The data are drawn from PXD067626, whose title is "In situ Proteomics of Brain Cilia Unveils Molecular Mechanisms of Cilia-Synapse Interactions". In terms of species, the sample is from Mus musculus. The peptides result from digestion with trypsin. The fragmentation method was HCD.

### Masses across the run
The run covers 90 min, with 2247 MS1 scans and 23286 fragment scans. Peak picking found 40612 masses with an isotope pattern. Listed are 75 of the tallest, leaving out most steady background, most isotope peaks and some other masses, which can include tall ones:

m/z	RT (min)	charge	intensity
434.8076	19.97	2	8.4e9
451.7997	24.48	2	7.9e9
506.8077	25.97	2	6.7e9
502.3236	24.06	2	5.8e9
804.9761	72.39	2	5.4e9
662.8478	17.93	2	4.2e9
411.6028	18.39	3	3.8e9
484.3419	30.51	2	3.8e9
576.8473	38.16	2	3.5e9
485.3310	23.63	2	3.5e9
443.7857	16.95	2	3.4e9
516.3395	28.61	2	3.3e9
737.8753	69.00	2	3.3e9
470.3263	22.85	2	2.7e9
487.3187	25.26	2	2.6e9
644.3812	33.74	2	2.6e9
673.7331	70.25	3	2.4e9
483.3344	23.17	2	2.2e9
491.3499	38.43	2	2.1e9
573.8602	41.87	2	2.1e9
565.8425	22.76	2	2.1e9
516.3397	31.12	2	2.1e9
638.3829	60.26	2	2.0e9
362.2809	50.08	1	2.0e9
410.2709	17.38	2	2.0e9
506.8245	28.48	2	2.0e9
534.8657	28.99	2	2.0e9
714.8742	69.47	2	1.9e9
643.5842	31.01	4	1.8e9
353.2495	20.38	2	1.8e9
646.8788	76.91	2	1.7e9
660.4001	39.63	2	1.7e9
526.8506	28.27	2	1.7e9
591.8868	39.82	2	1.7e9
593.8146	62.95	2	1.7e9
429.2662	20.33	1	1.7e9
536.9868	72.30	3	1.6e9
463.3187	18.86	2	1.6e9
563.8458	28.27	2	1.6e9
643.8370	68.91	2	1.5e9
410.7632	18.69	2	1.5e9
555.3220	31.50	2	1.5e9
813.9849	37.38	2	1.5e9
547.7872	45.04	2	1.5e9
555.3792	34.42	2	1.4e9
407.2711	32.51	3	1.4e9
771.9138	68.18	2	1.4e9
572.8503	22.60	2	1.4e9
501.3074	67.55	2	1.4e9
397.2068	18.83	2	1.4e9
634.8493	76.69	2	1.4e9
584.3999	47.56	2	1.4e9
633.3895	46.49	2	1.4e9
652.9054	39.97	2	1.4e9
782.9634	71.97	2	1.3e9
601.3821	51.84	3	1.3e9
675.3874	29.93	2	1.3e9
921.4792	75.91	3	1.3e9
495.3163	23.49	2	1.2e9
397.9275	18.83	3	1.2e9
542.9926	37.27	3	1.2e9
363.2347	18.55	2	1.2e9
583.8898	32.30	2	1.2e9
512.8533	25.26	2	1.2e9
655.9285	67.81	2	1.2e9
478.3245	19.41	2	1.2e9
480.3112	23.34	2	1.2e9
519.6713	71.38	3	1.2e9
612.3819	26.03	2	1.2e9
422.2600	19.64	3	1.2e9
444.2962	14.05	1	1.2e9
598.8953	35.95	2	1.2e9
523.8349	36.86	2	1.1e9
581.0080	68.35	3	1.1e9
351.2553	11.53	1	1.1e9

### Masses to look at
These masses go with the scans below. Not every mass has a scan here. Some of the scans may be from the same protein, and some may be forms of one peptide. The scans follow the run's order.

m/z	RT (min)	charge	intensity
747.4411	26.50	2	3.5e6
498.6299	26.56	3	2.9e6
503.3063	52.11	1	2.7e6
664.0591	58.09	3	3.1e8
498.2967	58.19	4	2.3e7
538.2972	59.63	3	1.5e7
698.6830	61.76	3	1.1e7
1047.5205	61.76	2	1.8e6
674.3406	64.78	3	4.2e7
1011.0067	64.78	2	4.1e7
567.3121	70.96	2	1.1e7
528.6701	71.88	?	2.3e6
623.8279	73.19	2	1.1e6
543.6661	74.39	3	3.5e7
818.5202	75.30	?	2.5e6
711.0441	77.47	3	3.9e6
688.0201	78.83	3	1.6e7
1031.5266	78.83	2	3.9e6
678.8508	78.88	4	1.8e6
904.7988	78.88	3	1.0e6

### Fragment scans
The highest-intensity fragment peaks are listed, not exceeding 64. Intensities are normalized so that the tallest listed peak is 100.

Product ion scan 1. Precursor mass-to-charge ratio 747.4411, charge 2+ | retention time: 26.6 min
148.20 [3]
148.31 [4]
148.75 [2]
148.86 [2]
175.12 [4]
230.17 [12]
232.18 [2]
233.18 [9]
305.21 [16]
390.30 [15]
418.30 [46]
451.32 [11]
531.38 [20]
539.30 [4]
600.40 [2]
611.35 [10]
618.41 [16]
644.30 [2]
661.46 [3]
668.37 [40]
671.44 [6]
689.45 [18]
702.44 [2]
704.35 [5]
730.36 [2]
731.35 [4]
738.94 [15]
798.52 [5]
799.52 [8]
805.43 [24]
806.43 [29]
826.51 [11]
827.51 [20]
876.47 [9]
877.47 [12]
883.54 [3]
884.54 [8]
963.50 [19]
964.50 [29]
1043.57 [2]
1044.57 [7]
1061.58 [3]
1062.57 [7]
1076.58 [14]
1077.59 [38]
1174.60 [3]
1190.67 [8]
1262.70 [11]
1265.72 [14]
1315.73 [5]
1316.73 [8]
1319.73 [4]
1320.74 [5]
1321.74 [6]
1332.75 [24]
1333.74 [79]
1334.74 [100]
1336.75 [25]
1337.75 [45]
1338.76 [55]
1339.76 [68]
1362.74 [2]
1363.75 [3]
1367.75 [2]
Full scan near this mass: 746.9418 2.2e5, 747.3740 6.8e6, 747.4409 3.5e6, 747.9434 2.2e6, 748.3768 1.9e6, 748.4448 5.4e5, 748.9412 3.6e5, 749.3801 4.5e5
What each peak is: y1 +K[TMTpro] = 451.32; y2 +C[Carbamidomethyl] = 611.35; y3 +G = 668.37; y4 +H = 805.43; y5 +A = 876.47; y6 +S = 963.50; y7 +I = 1076.58; b1 +[TMTpro]-I = 418.30; b2 +I = 531.38; b3 +S = 618.41; b4 +A = 689.45; b5 +H = 826.51; b6 +G = 883.54; b7 +C[Carbamidomethyl] = 1043.57; b3-H2O = 600.40; b4-H2O = 671.44; a1 = 390.30; a4 = 661.46; a5 = 798.52; tag ion = 305.21
Top candidate: [TMTpro]-IISAHGC[Carbamidomethyl]K[TMTpro] (prob. 99%)
From: Sodium/potassium-transporting ATPase subunit alpha-3 (Atp1a3, Q6PIC6)

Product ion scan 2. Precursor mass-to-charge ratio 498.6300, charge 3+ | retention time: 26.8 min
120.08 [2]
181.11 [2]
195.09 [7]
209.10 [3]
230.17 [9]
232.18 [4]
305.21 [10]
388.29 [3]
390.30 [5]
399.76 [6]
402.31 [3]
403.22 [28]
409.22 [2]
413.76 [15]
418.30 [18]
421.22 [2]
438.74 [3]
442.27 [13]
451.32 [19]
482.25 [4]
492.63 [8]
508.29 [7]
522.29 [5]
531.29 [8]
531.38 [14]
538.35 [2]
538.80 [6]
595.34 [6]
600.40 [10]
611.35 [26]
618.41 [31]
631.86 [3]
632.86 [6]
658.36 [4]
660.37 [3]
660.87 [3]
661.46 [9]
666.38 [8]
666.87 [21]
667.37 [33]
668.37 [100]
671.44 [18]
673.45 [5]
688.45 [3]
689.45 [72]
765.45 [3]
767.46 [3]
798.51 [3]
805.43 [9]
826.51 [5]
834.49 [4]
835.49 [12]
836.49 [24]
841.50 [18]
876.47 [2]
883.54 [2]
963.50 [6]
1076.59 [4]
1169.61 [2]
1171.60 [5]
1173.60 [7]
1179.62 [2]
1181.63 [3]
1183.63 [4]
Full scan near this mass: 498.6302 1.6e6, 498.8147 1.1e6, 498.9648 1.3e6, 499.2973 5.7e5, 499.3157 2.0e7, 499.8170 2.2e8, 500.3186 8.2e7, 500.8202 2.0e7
Same neutral mass as scan 1, in a different charge state and at about the same time. Recurring here: that scan's b6, y1, y2, y3, y4, y5, y6 and y7.
What each peak is: y1 +K[TMTpro] = 451.32; y2 +C[Carbamidomethyl] = 611.35; y3 +G = 668.37; y4 +H = 805.43; y4 2+ = 403.22; y5 +A = 876.47; y5 2+ = 438.74; y6 +S = 963.50; y6 2+ = 482.25; y7 +I = 1076.59; y7 2+ = 538.80; b1 +[TMTpro]-I = 418.30; b2 +I = 531.38; b3 +S = 618.41; b4 +A = 689.45; b5 +H = 826.51; b5 2+ = 413.76; b6 +G = 883.54; b6 2+ = 442.27; b7 2+ +C[Carbamidomethyl] = 522.29; b3-H2O = 600.40; b4-H2O = 671.44; a1 = 390.30; a4 = 661.46; a5 = 798.51; prec-H2O 3+ = 492.63; internal-AH-CO = 181.11; internal-HG = 195.09; internal-AH = 209.10; internal-ISAH = 409.22; tag ion = 305.21
Top candidate: [TMTpro]-IISAHGC[Carbamidomethyl]K[TMTpro] (prob. 99%)
From: Sodium/potassium-transporting ATPase subunit alpha-3 (Atp1a3, Q6PIC6)

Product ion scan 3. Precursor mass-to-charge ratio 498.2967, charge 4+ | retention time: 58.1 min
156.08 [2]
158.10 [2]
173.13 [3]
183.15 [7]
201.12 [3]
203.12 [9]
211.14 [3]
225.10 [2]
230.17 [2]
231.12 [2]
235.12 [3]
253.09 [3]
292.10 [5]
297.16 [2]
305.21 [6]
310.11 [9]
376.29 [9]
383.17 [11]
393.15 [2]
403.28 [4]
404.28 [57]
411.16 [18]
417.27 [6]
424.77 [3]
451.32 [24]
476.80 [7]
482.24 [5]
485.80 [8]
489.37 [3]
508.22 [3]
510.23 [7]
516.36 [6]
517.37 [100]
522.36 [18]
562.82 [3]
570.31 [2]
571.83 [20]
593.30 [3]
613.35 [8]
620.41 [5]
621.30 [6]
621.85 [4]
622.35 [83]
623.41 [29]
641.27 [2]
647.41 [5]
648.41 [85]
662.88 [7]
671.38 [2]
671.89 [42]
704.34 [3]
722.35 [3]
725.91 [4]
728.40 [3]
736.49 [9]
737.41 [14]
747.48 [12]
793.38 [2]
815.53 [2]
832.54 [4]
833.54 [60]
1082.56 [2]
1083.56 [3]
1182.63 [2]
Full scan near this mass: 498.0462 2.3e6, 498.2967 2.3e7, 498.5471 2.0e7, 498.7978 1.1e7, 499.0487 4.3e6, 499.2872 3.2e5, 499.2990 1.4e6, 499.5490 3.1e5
What each peak is: y1 +K[TMTpro] = 451.32; y2 +A = 522.36; y3 +T = 623.41; y4 +I = 736.49; y5 +P = 833.54; y5 2+ = 417.27; y6 2+ +H = 485.80; y8 2+ +GD = 571.83; y9 2+ +T = 622.35; y10 2+ +V = 671.89; y11 2+ +M = 737.41; b1 +[TMTpro]-V = 404.28; b2 +I = 517.37; b3 +M = 648.41; b4 +V = 747.48; y5-H2O = 815.53; y6-H2O 2+ = 476.80; y8-H2O 2+ = 562.82; y9-H2O 2+ = 613.35; y10-H2O 2+ = 662.88; y11-H2O 2+ = 728.40; b8-H2O 2+ = 570.31; b11-H2O 2+ = 725.91; a1 = 376.29; a2 = 489.37; a3 = 620.41; internal-VT-CO = 173.13; internal-PI-CO = 183.15; internal-VT = 201.12; internal-MV-CO = 203.12; internal-PI = 211.14; internal-DH-CO = 225.10; internal-MV = 231.12; internal-HP = 235.12; internal-DH = 253.09; internal-GDH = 310.11; internal-TGDH = 411.16; tag ion = 305.21
Top candidate: [TMTpro]-VIMVTGDHPITAK[TMTpro] (prob. 99%)
From: Sodium/potassium-transporting ATPase subunit alpha-3 (Atp1a3, Q6PIC6) (or a close relative)

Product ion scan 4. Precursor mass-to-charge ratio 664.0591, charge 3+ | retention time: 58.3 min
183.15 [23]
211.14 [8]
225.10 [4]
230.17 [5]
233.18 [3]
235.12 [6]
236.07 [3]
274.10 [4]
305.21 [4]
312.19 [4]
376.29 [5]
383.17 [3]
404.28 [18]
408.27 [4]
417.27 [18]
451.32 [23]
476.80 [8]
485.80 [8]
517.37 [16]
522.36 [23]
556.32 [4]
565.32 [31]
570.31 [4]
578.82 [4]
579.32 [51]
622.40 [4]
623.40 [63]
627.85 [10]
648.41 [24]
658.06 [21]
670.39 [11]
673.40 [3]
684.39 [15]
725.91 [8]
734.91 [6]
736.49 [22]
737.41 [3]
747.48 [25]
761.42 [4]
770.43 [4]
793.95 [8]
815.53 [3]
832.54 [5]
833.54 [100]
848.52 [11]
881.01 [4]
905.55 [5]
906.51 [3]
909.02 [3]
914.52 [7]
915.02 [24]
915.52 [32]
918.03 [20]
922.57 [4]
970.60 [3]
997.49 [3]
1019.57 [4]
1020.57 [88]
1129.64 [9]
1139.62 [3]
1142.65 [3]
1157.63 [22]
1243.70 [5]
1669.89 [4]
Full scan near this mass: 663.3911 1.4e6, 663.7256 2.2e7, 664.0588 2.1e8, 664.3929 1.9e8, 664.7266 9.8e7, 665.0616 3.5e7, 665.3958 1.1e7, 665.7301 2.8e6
Same neutral mass as scan 3, at another charge and at about the same time. The peaks in common include that scan's y1, y2, y3, y4, y5, y5 2+, y6 2+ and y11 2+.
What each peak is: y1 +K[TMTpro] = 451.32; y2 +A = 522.36; y3 +T = 623.40; y4 +I = 736.49; y5 +P = 833.54; y5 2+ = 417.27; y6 +H = 970.60; y6 2+ = 485.80; y8 +GD = 1142.65; y9 +T = 1243.70; y11 2+ +MV = 737.41; y12 2+ +I = 793.95; b1 +[TMTpro]-V = 404.28; b2 +I = 517.37; b3 +M = 648.41; b4 +V = 747.48; b5 +T = 848.52; b6 +G = 905.55; b7 +D = 1020.57; b8 +H = 1157.63; b8 2+ = 579.32; b9 2+ +P = 627.85; b10 2+ +I = 684.39; b11 2+ +T = 734.91; b12 2+ +A = 770.43; y5-H2O = 815.53; y5-H2O 2+ = 408.27; y6-H2O 2+ = 476.80; b8-H2O = 1139.62; b8-H2O 2+ = 570.31; b11-H2O 2+ = 725.91; b12-H2O 2+ = 761.42; a1 = 376.29; a8 = 1129.64; prec-H2O 3+ = 658.06; internal-PI-CO = 183.15; internal-PI = 211.14; internal-HP = 235.12; internal-TGD = 274.10; internal-PIT = 312.19; tag ion = 305.21
Top candidate: [TMTpro]-VIMVTGDHPITAK[TMTpro] (prob. 99%)
From: Sodium/potassium-transporting ATPase subunit alpha-3 (Atp1a3, Q6PIC6) (or a close relative)

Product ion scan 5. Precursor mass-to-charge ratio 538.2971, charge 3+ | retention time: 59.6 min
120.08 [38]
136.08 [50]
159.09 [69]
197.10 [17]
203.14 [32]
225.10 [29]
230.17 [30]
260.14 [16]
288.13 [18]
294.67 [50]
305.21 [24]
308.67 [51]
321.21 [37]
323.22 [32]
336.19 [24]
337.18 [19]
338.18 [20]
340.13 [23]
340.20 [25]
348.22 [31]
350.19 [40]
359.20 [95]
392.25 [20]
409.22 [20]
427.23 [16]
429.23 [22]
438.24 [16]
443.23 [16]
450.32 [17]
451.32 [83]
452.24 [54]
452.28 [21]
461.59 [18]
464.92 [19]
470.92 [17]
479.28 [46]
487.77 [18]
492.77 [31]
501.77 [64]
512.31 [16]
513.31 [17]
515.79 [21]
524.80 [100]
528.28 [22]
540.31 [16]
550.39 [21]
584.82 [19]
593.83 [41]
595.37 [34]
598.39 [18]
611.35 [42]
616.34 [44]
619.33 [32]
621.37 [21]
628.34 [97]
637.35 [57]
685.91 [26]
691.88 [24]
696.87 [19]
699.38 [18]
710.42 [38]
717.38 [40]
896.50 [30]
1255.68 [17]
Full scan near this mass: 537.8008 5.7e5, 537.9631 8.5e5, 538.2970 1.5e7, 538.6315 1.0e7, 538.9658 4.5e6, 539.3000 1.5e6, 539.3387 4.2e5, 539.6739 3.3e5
What each peak is: y2 +IA = 203.14; y3 +H = 340.20; y4 +S = 427.23; y5 +L = 540.31; y6 +A = 611.35; y7 +V = 710.42; y8 +W = 896.50; b1 +[TMTpro]-S = 392.25; b2 +S = 479.28; b3 +H = 616.34; b3 2+ = 308.67; b4 +T = 717.38; b4 2+ = 359.20; b5 2+ +W = 452.24; b6 2+ +V = 501.77; b8 2+ +AL = 593.83; b9 2+ +S = 637.35; y4-H2O = 409.22; b4-H2O = 699.38; b4-H2O 2+ = 350.19; b5-H2O 2+ = 443.23; b6-H2O 2+ = 492.77; b7-H2O 2+ = 528.28; b8-H2O 2+ = 584.82; b9-H2O = 1255.68; b9-H2O 2+ = 628.34; b10-H2O 2+ = 696.87; internal-SH-CO = 197.10; internal-SH = 225.10; internal-TW-CO = 260.14; internal-TW = 288.13; internal-LSH = 338.18; imm W = 159.09; tag ion = 305.21
Top candidate: [TMTpro]-SSHTWVALSHIA (prob. 99%)
From: Sodium/potassium-transporting ATPase subunit alpha-3 (Atp1a3, Q6PIC6)

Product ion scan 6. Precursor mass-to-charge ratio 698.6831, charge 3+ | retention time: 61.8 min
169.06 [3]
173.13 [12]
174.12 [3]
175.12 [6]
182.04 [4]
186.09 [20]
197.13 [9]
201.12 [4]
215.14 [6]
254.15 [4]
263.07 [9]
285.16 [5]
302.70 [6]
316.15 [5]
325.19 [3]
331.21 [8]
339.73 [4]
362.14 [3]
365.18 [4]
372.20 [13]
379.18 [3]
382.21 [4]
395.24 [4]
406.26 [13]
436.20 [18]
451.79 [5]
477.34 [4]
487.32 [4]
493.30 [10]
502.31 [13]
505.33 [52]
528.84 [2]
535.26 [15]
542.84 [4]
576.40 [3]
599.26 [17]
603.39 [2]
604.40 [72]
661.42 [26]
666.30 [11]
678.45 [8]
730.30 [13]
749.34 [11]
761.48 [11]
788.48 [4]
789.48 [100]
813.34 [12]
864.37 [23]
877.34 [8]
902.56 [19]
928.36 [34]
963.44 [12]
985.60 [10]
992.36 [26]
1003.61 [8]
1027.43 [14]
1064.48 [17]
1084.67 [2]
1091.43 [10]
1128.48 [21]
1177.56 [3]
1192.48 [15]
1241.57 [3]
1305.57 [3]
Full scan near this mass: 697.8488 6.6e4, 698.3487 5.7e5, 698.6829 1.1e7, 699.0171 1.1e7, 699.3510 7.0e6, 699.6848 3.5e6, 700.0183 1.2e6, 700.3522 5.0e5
What each peak is: y1 +R = 175.12; y3 +GM[Oxidation] = 379.18; y4 +G = 436.20; y5 +Y = 599.26; y6 +M = 730.30; y7 +M[Oxidation] = 877.34; y8 +D = 992.36; y9 +V = 1091.43; y10 +T = 1192.48; y11 +I = 1305.57; b1 +[TMTpro]-T = 406.26; b2 +V = 505.33; b3 +V = 604.40; b4 +G = 661.42; b5 +Q = 789.48; b6 +I = 902.56; b7 +T = 1003.61; y4-CH4SO = 372.20; y5-CH4SO = 535.26; y6-CH4SO = 666.30; y7-CH4SO = 813.34; y8-CH4SO = 928.36; y9-CH4SO = 1027.43; y10-CH4SO = 1128.48; y11-CH4SO = 1241.57; b2-H2O = 487.32; b7-H2O = 985.60; b8-H2O = 1084.67; a2 = 477.34; a3 = 576.40; a5 = 761.48; internal-TV-CO = 173.13; internal-GQ = 186.09; internal-IT-H2O = 197.13; internal-TV = 201.12; internal-IT = 215.14; internal-DM[Oxidation] = 263.07; internal-VGQ = 285.16; internal-TVD = 316.15; internal-VDM[Oxidation] = 362.14
Top candidate: [TMTpro]-TVVGQITVDM[Oxidation]MYGGM[Oxidation]R (prob. 95%)
From: Citrate synthase, mitochondrial (Cs, Q9CZU6)

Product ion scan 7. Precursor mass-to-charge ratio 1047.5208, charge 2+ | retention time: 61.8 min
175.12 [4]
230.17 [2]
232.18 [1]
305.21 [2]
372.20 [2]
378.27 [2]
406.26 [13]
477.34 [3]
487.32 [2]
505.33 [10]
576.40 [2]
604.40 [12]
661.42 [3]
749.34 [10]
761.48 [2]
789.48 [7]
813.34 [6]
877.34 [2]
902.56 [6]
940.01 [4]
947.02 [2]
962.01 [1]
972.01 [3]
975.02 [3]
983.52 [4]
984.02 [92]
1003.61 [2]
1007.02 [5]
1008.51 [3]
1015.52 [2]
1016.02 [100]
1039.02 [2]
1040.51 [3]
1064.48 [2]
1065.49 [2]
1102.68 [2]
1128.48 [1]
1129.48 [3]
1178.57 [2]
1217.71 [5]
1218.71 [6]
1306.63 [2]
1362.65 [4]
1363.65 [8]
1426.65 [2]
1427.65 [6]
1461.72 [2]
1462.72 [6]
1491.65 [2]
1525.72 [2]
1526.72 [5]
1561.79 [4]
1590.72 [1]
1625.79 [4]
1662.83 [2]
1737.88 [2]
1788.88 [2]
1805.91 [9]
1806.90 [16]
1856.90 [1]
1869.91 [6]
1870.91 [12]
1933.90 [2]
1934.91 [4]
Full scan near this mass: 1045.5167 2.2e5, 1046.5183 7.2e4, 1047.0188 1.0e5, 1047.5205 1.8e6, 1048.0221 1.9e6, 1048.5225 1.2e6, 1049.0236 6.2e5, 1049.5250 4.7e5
The same neutral mass as scan 6, at another charge and at about the same time. A modification may sit on another residue here, which would move the fragments between the two sites. Shared peaks include that scan's b2, b3, b4, b5, b6, b7, y1 and y7.
What each peak is: y1 +R = 175.12; y7 = 877.34; b1 +[TMTpro]-T = 406.26; b2 +V = 505.33; b3 +V = 604.40; b4 +G = 661.42; b5 +Q = 789.48; b6 +I = 902.56; b7 +T = 1003.61; b8 +V = 1102.68; b9 +D = 1217.71; b14 = 1788.88; y7-CH4SO = 813.34; y10-CH4SO = 1128.48; y13-CH4SO = 1426.65; y14-CH4SO = 1525.72; b2-H2O = 487.32; a1 = 378.27; a2 = 477.34; a3 = 576.40; a5 = 761.48; prec-CH4SO 2+ = 1015.52; tag ion = 305.21; b9 isotope = 1218.71
Top candidate: [TMTpro]-TVVGQITVDM[Oxidation]M[Oxidation]YGGMR (prob. 80%); or [TMTpro]-TVVGQITVDMM[Oxidation]YGGM[Oxidation]R (prob. 10%); or [TMTpro]-TVVGQITVDM[Oxidation]MYGGM[Oxidation]R (prob. 10%)
From: Citrate synthase, mitochondrial (Cs, Q9CZU6)

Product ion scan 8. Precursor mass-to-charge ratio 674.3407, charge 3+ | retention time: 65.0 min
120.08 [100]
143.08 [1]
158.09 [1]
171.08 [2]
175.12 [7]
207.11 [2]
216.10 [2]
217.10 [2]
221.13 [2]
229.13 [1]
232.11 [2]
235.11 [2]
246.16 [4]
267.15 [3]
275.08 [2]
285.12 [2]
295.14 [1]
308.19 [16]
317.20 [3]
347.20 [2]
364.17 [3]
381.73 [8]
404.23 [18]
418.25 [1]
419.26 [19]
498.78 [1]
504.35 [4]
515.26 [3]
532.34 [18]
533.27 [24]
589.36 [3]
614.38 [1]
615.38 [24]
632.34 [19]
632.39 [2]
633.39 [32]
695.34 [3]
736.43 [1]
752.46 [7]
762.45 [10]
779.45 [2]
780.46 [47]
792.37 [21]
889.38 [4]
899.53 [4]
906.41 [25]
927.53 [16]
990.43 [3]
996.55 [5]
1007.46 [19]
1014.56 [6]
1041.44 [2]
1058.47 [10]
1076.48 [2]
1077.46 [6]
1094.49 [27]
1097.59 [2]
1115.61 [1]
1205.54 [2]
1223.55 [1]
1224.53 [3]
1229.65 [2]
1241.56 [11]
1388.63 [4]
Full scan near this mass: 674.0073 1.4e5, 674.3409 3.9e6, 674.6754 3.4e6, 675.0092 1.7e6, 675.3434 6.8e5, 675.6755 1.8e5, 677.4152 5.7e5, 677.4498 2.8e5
What each peak is: y1 +R = 175.12; y2 +A = 246.16; y3 +T = 347.20; y4 +G = 404.23; y5 +E = 533.27; y6 +V = 632.34; y7 +C[Carbamidomethyl] = 792.37; y8 +N = 906.41; y9 +T = 1007.46; y10 +S = 1094.49; y11 +F = 1241.56; y12 +F = 1388.63; b1 +[TMTpro]-N = 419.26; b2 +I = 532.34; b3 +T = 633.39; b4 +F = 780.46; b5 +F = 927.53; b6 +S = 1014.56; b7 +T = 1115.61; b8 +N = 1229.65; y1-NH3 = 158.09; y2-NH3 = 229.13; y5-H2O = 515.26; y8-NH3 = 889.38; y9-NH3 = 990.43; y10-H2O = 1076.48; y10-NH3 = 1077.46; y11-H2O = 1223.55; y11-NH3 = 1224.53; b3-H2O = 615.38; b4-H2O = 762.45; b6-H2O = 996.55; b7-H2O = 1097.59; a2 = 504.35; a4 = 752.46; a5 = 899.53; internal-FS-CO = 207.11; internal-TN = 216.10; internal-FS-H2O = 217.10; internal-FS = 235.11; internal-FF-CO = 267.15; internal-NC[Carbamidomethyl] = 275.08; internal-FF = 295.14; imm F = 120.08
Top candidate: [TMTpro]-NITFFSTNC[Carbamidomethyl]VEGTAR (prob. 99%)
From: Sodium/potassium-transporting ATPase subunit alpha-3 (Atp1a3, Q6PIC6)

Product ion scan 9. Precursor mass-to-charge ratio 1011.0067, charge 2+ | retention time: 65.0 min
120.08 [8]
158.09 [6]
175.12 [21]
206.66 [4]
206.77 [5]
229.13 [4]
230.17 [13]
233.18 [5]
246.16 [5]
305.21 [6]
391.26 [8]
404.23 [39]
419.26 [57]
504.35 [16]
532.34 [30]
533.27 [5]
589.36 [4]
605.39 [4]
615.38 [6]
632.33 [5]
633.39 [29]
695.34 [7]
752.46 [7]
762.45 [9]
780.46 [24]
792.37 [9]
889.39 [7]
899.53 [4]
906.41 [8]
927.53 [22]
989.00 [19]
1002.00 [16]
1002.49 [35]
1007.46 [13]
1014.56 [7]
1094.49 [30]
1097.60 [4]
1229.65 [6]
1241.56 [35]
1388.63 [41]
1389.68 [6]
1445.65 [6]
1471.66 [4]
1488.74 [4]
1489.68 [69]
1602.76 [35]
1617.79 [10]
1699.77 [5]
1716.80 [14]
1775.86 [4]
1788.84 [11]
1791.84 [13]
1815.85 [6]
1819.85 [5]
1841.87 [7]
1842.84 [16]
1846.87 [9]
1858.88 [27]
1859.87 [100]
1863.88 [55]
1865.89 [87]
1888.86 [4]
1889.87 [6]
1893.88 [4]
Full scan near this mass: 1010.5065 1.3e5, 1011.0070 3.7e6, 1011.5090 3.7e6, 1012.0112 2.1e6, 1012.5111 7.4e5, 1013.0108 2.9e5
Same neutral mass as scan 8, in a different charge state and at about the same time. Shared peaks include that scan's y5, y6, y7, y8, y9, y10, y11 and y12.
What each peak is: y1 +R = 175.12; y2 +A = 246.16; y4 +GT = 404.23; y5 +E = 533.27; y6 +V = 632.33; y7 +C[Carbamidomethyl] = 792.37; y8 +N = 906.41; y9 +T = 1007.46; y10 +S = 1094.49; y11 +F = 1241.56; y12 +F = 1388.63; y13 +T = 1489.68; y14 +I = 1602.76; b1 +[TMTpro]-N = 419.26; b2 +I = 532.34; b3 +T = 633.39; b4 +F = 780.46; b5 +F = 927.53; b6 +S = 1014.56; b8 +TN = 1229.65; b9 +C[Carbamidomethyl] = 1389.68; b10 +V = 1488.74; b11 +E = 1617.79; b13 +GT = 1775.86; y1-NH3 = 158.09; y2-NH3 = 229.13; y8-NH3 = 889.39; y13-H2O = 1471.66; b3-H2O = 615.38; b4-H2O = 762.45; b7-H2O = 1097.60; a1 = 391.26; a2 = 504.35; a3 = 605.39; a4 = 752.46; a5 = 899.53; prec-H2O 2+ = 1002.00; prec-NH3 2+ = 1002.49; imm F = 120.08; tag ion = 305.21
Top candidate: [TMTpro]-NITFFSTNC[Carbamidomethyl]VEGTAR (prob. 99%)
From: Sodium/potassium-transporting ATPase subunit alpha-3 (Atp1a3, Q6PIC6)

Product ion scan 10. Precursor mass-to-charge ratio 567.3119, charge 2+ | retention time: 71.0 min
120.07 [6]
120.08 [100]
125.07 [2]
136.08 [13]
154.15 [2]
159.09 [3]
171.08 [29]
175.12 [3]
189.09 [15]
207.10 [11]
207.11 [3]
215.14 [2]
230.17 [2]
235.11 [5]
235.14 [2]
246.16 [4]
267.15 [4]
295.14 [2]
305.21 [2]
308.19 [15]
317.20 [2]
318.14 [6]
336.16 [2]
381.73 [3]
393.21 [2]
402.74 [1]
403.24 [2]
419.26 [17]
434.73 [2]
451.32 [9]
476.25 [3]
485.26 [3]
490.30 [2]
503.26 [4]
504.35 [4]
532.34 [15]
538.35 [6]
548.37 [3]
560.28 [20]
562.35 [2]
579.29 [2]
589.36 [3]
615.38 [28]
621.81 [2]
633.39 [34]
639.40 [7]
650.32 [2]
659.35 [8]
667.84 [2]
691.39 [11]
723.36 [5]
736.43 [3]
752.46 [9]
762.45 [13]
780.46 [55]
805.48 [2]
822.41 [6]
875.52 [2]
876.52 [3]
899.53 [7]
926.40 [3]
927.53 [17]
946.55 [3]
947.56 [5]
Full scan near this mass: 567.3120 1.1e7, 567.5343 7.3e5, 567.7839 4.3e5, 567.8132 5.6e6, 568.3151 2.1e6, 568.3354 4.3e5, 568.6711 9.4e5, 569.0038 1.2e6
Compared with scan 9, the neutral mass is about 887.39 Da lighter. The peaks in common include scan 9's b1, b2, b3, b4 and b5. Moved by the same mass: scan 9's y9 to 120.07 (y1 here), y10 to 207.10 (y2 here).
What each peak is: y1 +T = 120.07; y2 +S = 207.10; b1 +[TMTpro]-N = 419.26; b2 +I = 532.34; b3 +T = 633.39; b4 +F = 780.46; b5 +F = 927.53; y2-H2O = 189.09; y3-H2O = 336.16; b3-H2O = 615.38; b4-H2O = 762.45; a2 = 504.35; a4 = 752.46; a5 = 899.53; internal-FS-CO = 207.11; internal-IT = 215.14; internal-FS = 235.11; internal-FF-CO = 267.15; internal-FF = 295.14; imm F = 120.08; tag ion = 305.21
Top candidate: [TMTpro]-NITFFST (prob. 99%)
From: Sodium/potassium-transporting ATPase subunit alpha-3 (Atp1a3, Q6PIC6)

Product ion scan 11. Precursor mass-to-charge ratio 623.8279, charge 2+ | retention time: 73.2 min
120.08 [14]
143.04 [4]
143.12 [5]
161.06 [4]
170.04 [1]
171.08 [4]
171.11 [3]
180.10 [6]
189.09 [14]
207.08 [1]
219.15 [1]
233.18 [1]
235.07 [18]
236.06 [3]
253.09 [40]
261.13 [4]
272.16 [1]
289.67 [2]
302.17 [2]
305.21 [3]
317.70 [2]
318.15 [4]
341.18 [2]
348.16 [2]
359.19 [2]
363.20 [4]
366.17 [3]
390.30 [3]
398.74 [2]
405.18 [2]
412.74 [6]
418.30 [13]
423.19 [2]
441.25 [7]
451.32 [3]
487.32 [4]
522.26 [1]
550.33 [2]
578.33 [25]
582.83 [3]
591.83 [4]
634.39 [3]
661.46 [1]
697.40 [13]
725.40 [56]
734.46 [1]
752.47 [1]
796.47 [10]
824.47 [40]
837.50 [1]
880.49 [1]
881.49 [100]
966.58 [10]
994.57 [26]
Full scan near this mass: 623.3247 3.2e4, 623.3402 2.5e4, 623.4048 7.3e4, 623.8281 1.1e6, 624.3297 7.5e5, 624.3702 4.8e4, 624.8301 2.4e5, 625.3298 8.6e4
What each peak is: y2 +M[Oxidation]S = 253.09; y3 +L = 366.17; y4 +G = 423.19; y5 +V = 522.26; b1 +[TMTpro]-L = 418.30; b2 +C[Carbamidomethyl] = 578.33; b3 +F = 725.40; b4 +V = 824.47; b5 +G = 881.49; b6 +L = 994.57; y2-CH4SO = 189.09; y2-H2O = 235.07; y3-CH4SO = 302.17; y3-H2O = 348.16; y4-CH4SO = 359.19; y4-H2O = 405.18; a1 = 390.30; a2 = 550.33; a3 = 697.40; a4 = 796.47; a6 = 966.58; prec-CH4SO 2+ = 591.83; internal-GL-CO = 143.12; internal-GL = 171.11; internal-LM[Oxidation] = 261.13; internal-GLM[Oxidation] = 318.15; imm F = 120.08; tag ion = 305.21
Top candidate: [TMTpro]-LC[Carbamidomethyl]FVGLM[Oxidation]S (prob. 99%)
From: Sodium/potassium-transporting ATPase subunit alpha-3 (Atp1a3, Q6PIC6) (or a close relative)

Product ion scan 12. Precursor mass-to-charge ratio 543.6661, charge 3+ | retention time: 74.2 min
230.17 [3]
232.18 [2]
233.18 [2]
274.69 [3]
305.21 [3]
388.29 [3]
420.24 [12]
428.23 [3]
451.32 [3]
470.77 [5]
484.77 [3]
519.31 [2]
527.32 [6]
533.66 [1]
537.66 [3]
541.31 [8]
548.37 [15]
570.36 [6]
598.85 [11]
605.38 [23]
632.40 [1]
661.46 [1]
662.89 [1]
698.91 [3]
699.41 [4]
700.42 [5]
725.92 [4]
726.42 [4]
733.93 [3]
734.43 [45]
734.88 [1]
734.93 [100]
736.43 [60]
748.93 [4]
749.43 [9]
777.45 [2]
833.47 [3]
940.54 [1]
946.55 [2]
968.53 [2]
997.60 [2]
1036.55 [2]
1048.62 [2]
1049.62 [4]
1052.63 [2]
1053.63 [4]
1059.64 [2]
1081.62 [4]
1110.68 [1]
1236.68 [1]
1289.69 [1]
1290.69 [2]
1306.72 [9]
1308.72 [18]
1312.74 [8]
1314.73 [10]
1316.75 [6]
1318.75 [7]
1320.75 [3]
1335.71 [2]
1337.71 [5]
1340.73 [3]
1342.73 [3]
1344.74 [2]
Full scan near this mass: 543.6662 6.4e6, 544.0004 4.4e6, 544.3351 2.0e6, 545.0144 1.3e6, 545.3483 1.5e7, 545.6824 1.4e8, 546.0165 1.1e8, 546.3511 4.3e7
What each peak is: none made
Top candidate: unknown

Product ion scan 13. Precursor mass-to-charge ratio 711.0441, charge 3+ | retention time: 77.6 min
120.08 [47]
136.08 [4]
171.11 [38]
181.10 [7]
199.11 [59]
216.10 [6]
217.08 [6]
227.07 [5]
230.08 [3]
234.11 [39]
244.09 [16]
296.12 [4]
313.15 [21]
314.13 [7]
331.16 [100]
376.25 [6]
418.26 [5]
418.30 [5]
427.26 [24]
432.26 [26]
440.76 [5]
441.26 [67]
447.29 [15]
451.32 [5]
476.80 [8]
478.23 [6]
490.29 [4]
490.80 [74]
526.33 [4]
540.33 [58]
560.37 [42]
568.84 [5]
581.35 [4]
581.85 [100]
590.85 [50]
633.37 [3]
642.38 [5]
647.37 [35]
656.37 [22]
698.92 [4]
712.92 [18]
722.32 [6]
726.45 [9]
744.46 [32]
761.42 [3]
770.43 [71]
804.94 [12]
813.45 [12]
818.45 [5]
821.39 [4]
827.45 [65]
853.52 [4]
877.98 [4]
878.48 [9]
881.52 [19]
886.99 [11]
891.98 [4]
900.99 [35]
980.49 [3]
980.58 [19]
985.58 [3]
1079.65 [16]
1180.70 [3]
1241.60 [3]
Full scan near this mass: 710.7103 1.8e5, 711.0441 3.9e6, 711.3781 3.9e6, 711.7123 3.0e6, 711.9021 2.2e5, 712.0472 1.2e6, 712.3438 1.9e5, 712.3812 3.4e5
What each peak is: y2 +TN = 234.11; y3 +P = 331.16; y4 +F = 478.23; b1 +[TMTpro]-A = 376.25; b2 +A = 447.29; b3 +L = 560.37; b5 +PS = 744.46; b6 +H = 881.52; b6 2+ = 441.26; b7 +V = 980.58; b7 2+ = 490.80; b8 +V = 1079.65; b8 2+ = 540.33; b9 +T = 1180.70; b9 2+ = 590.85; b10 2+ +M = 656.37; b11 2+ +L = 712.92; b12 2+ +D = 770.43; b13 2+ +N = 827.45; b14 2+ +F = 900.99; y2-H2O = 216.10; y2-NH3 = 217.08; y3-H2O = 313.15; y3-NH3 = 314.13; b5-H2O = 726.45; b6-H2O 2+ = 432.26; b9-H2O 2+ = 581.85; b10-H2O 2+ = 647.37; b12-H2O 2+ = 761.42; b13-H2O 2+ = 818.45; b14-H2O 2+ = 891.98; a6 = 853.52; internal-PT-CO = 171.11; internal-PT-H2O = 181.10; internal-PT = 199.11; internal-DN = 230.08; imm F = 120.08
Top candidate: [TMTpro]-AALPSHVVTMLDNFPTN (prob. 99%)
From: Citrate synthase, mitochondrial (Cs, Q9CZU6)

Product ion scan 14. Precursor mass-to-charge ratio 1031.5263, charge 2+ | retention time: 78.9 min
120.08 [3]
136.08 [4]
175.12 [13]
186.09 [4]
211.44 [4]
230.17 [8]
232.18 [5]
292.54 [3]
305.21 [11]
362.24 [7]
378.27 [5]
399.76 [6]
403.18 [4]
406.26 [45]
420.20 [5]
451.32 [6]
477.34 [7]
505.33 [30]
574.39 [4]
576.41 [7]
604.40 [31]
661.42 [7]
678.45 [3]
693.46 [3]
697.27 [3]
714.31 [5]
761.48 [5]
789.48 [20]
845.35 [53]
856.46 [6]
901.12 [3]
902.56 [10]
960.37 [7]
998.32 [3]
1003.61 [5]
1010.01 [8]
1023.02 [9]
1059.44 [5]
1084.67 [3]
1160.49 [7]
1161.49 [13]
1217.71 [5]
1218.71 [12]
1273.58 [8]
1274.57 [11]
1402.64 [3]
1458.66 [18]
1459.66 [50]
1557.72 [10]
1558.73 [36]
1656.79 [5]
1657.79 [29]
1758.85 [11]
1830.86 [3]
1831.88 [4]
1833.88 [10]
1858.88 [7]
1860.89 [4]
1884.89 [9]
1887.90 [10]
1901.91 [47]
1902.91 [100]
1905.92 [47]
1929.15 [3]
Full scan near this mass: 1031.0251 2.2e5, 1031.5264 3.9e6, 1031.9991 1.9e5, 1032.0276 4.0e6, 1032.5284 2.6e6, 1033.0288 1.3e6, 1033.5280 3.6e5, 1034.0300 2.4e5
Against scan 6, the neutral mass is about 31.99 Da lighter. Shared peaks include scan 6's b1, b2, b3, b4, b5, b6, b7 and y1. Moved by the same mass: that scan's y7 to 845.35, y8 to 960.37, y9 to 1059.44, y10 to 1160.49, y11 to 1273.58.
What each peak is: y1 +R = 175.12; y4 +GGM = 420.20; y6 +MY = 714.31; y7 +M = 845.35; y8 +D = 960.37; y9 +V = 1059.44; y10 +T = 1160.49; y11 +I = 1273.58; y13 +GQ = 1458.66; y14 +V = 1557.72; y15 +V = 1656.79; b1 +[TMTpro]-T = 406.26; b2 +V = 505.33; b3 +V = 604.40; b4 +G = 661.42; b5 +Q = 789.48; b6 +I = 902.56; b7 +T = 1003.61; b9 +VD = 1217.71; y4-NH3 = 403.18; y6-NH3 = 697.27; b8-H2O = 1084.67; a1 = 378.27; a2 = 477.34; a3 = 576.41; a5 = 761.48; prec-NH3 2+ = 1023.02; internal-GQ = 186.09; imm Y = 136.08; tag ion = 305.21; y11 isotope = 1274.57
Top candidate: [TMTpro]-TVVGQITVDMMYGGMR (prob. 99%)
From: Citrate synthase, mitochondrial (Cs, Q9CZU6)

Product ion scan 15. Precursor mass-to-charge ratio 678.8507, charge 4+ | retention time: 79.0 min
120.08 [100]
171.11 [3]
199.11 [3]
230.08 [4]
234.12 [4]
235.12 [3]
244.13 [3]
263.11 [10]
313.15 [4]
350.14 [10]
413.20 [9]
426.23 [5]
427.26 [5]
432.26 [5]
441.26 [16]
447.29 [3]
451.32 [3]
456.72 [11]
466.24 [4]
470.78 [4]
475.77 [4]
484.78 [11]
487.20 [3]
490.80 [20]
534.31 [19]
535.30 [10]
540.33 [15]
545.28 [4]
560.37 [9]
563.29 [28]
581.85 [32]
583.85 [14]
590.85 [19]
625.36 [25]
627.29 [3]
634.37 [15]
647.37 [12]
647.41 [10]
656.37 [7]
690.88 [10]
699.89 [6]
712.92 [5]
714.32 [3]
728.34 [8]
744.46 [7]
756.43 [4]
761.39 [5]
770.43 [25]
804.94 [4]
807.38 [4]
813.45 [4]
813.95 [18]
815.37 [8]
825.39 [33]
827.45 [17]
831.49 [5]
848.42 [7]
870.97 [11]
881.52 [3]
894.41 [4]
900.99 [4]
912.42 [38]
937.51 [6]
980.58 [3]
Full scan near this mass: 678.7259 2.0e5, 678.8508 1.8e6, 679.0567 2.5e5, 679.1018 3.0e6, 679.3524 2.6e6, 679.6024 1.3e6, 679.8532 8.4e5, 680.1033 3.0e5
Compared with scan 13, the neutral mass is about 581.26 Da heavier. Shared peaks include scan 13's b7 2+, b8 2+, b9 2+, b10 2+, b11 2+, b12 2+, b13 2+ and b14 2+. Moved by the same mass: that scan's y2 to 815.37 (y7 here), y3 to 912.42 (y8 here).
What each peak is: y3 +PM[Oxidation]S = 350.14; y4 +H = 487.20; y6 +NL = 714.32; y7 +T = 815.37; y8 +P = 912.42; y8 2+ = 456.72; b2 +[TMTpro]-AA = 447.29; b3 +L = 560.37; b5 +PS = 744.46; b6 +H = 881.52; b6 2+ = 441.26; b7 +V = 980.58; b7 2+ = 490.80; b8 2+ +V = 540.33; b9 2+ +T = 590.85; b10 2+ +M = 656.37; b11 2+ +L = 712.92; b12 2+ +D = 770.43; b13 2+ +N = 827.45; b14 2+ +F = 900.99; y8-CH4SO = 848.42; y8-H2O = 894.41; b6-H2O 2+ = 432.26; b9-H2O 2+ = 581.85; b10-H2O 2+ = 647.37; internal-PT-CO = 171.11; internal-PT = 199.11; internal-DN = 230.08; internal-HP = 235.12; internal-PTN = 313.15; internal-PTNL = 426.23; internal-TNLH = 466.24; internal-PTNLH = 563.29; imm F = 120.08
Top candidate: [TMTpro]-AALPSHVVTMLDNFPTNLHPM[Oxidation]S (prob. 95%)
From: Citrate synthase, mitochondrial (Cs, Q9CZU6)

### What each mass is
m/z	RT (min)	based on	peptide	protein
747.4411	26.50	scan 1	[TMTpro]-IISAHGC[Carbamidomethyl]K[TMTpro]	Atp1a3
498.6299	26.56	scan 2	[TMTpro]-IISAHGC[Carbamidomethyl]K[TMTpro]	Atp1a3
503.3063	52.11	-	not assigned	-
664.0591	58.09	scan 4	[TMTpro]-VIMVTGDHPITAK[TMTpro]	Atp1a3 (or a close relative)
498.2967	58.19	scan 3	[TMTpro]-VIMVTGDHPITAK[TMTpro]	Atp1a3 (or a close relative)
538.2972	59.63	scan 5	[TMTpro]-SSHTWVALSHIA	Atp1a3
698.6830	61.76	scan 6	[TMTpro]-TVVGQITVDM[Oxidation]MYGGM[Oxidation]R	Cs
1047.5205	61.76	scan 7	[TMTpro]-TVVGQITVDM[Oxidation]M[Oxidation]YGGMR (site uncertain)	Cs
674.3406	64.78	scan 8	[TMTpro]-NITFFSTNC[Carbamidomethyl]VEGTAR	Atp1a3
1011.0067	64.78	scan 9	[TMTpro]-NITFFSTNC[Carbamidomethyl]VEGTAR	Atp1a3
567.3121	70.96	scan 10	[TMTpro]-NITFFST	Atp1a3
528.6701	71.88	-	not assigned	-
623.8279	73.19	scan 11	[TMTpro]-LC[Carbamidomethyl]FVGLM[Oxidation]S	Atp1a3 (or a close relative)
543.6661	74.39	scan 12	not assigned	-
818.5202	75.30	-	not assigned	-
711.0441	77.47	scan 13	[TMTpro]-AALPSHVVTMLDNFPTN	Cs
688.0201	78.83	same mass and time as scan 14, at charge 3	[TMTpro]-TVVGQITVDMMYGGMR	Cs
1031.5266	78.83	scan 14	[TMTpro]-TVVGQITVDMMYGGMR	Cs
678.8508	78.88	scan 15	[TMTpro]-AALPSHVVTMLDNFPTNLHPM[Oxidation]S	Cs
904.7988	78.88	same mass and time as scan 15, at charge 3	[TMTpro]-AALPSHVVTMLDNFPTNLHPM[Oxidation]S	Cs

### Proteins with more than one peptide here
- Scans 1, 2, 3, 4, 5, 8, 9, 10 and 11: 6 peptides of Sodium/potassium-transporting ATPase subunit alpha-3 (Atp1a3, Q6PIC6). These scans cover residues 195-202, 231-245, 404-415, 573-580 and 603-615 of its 1013 residues. 2 of the peptides could also come from a close relative.
- Scans 6, 7, 13, 14 and 15: 3 peptides of Citrate synthase, mitochondrial (Cs, Q9CZU6). These scans cover residues 58-73 and 145-166 of its 464 residues.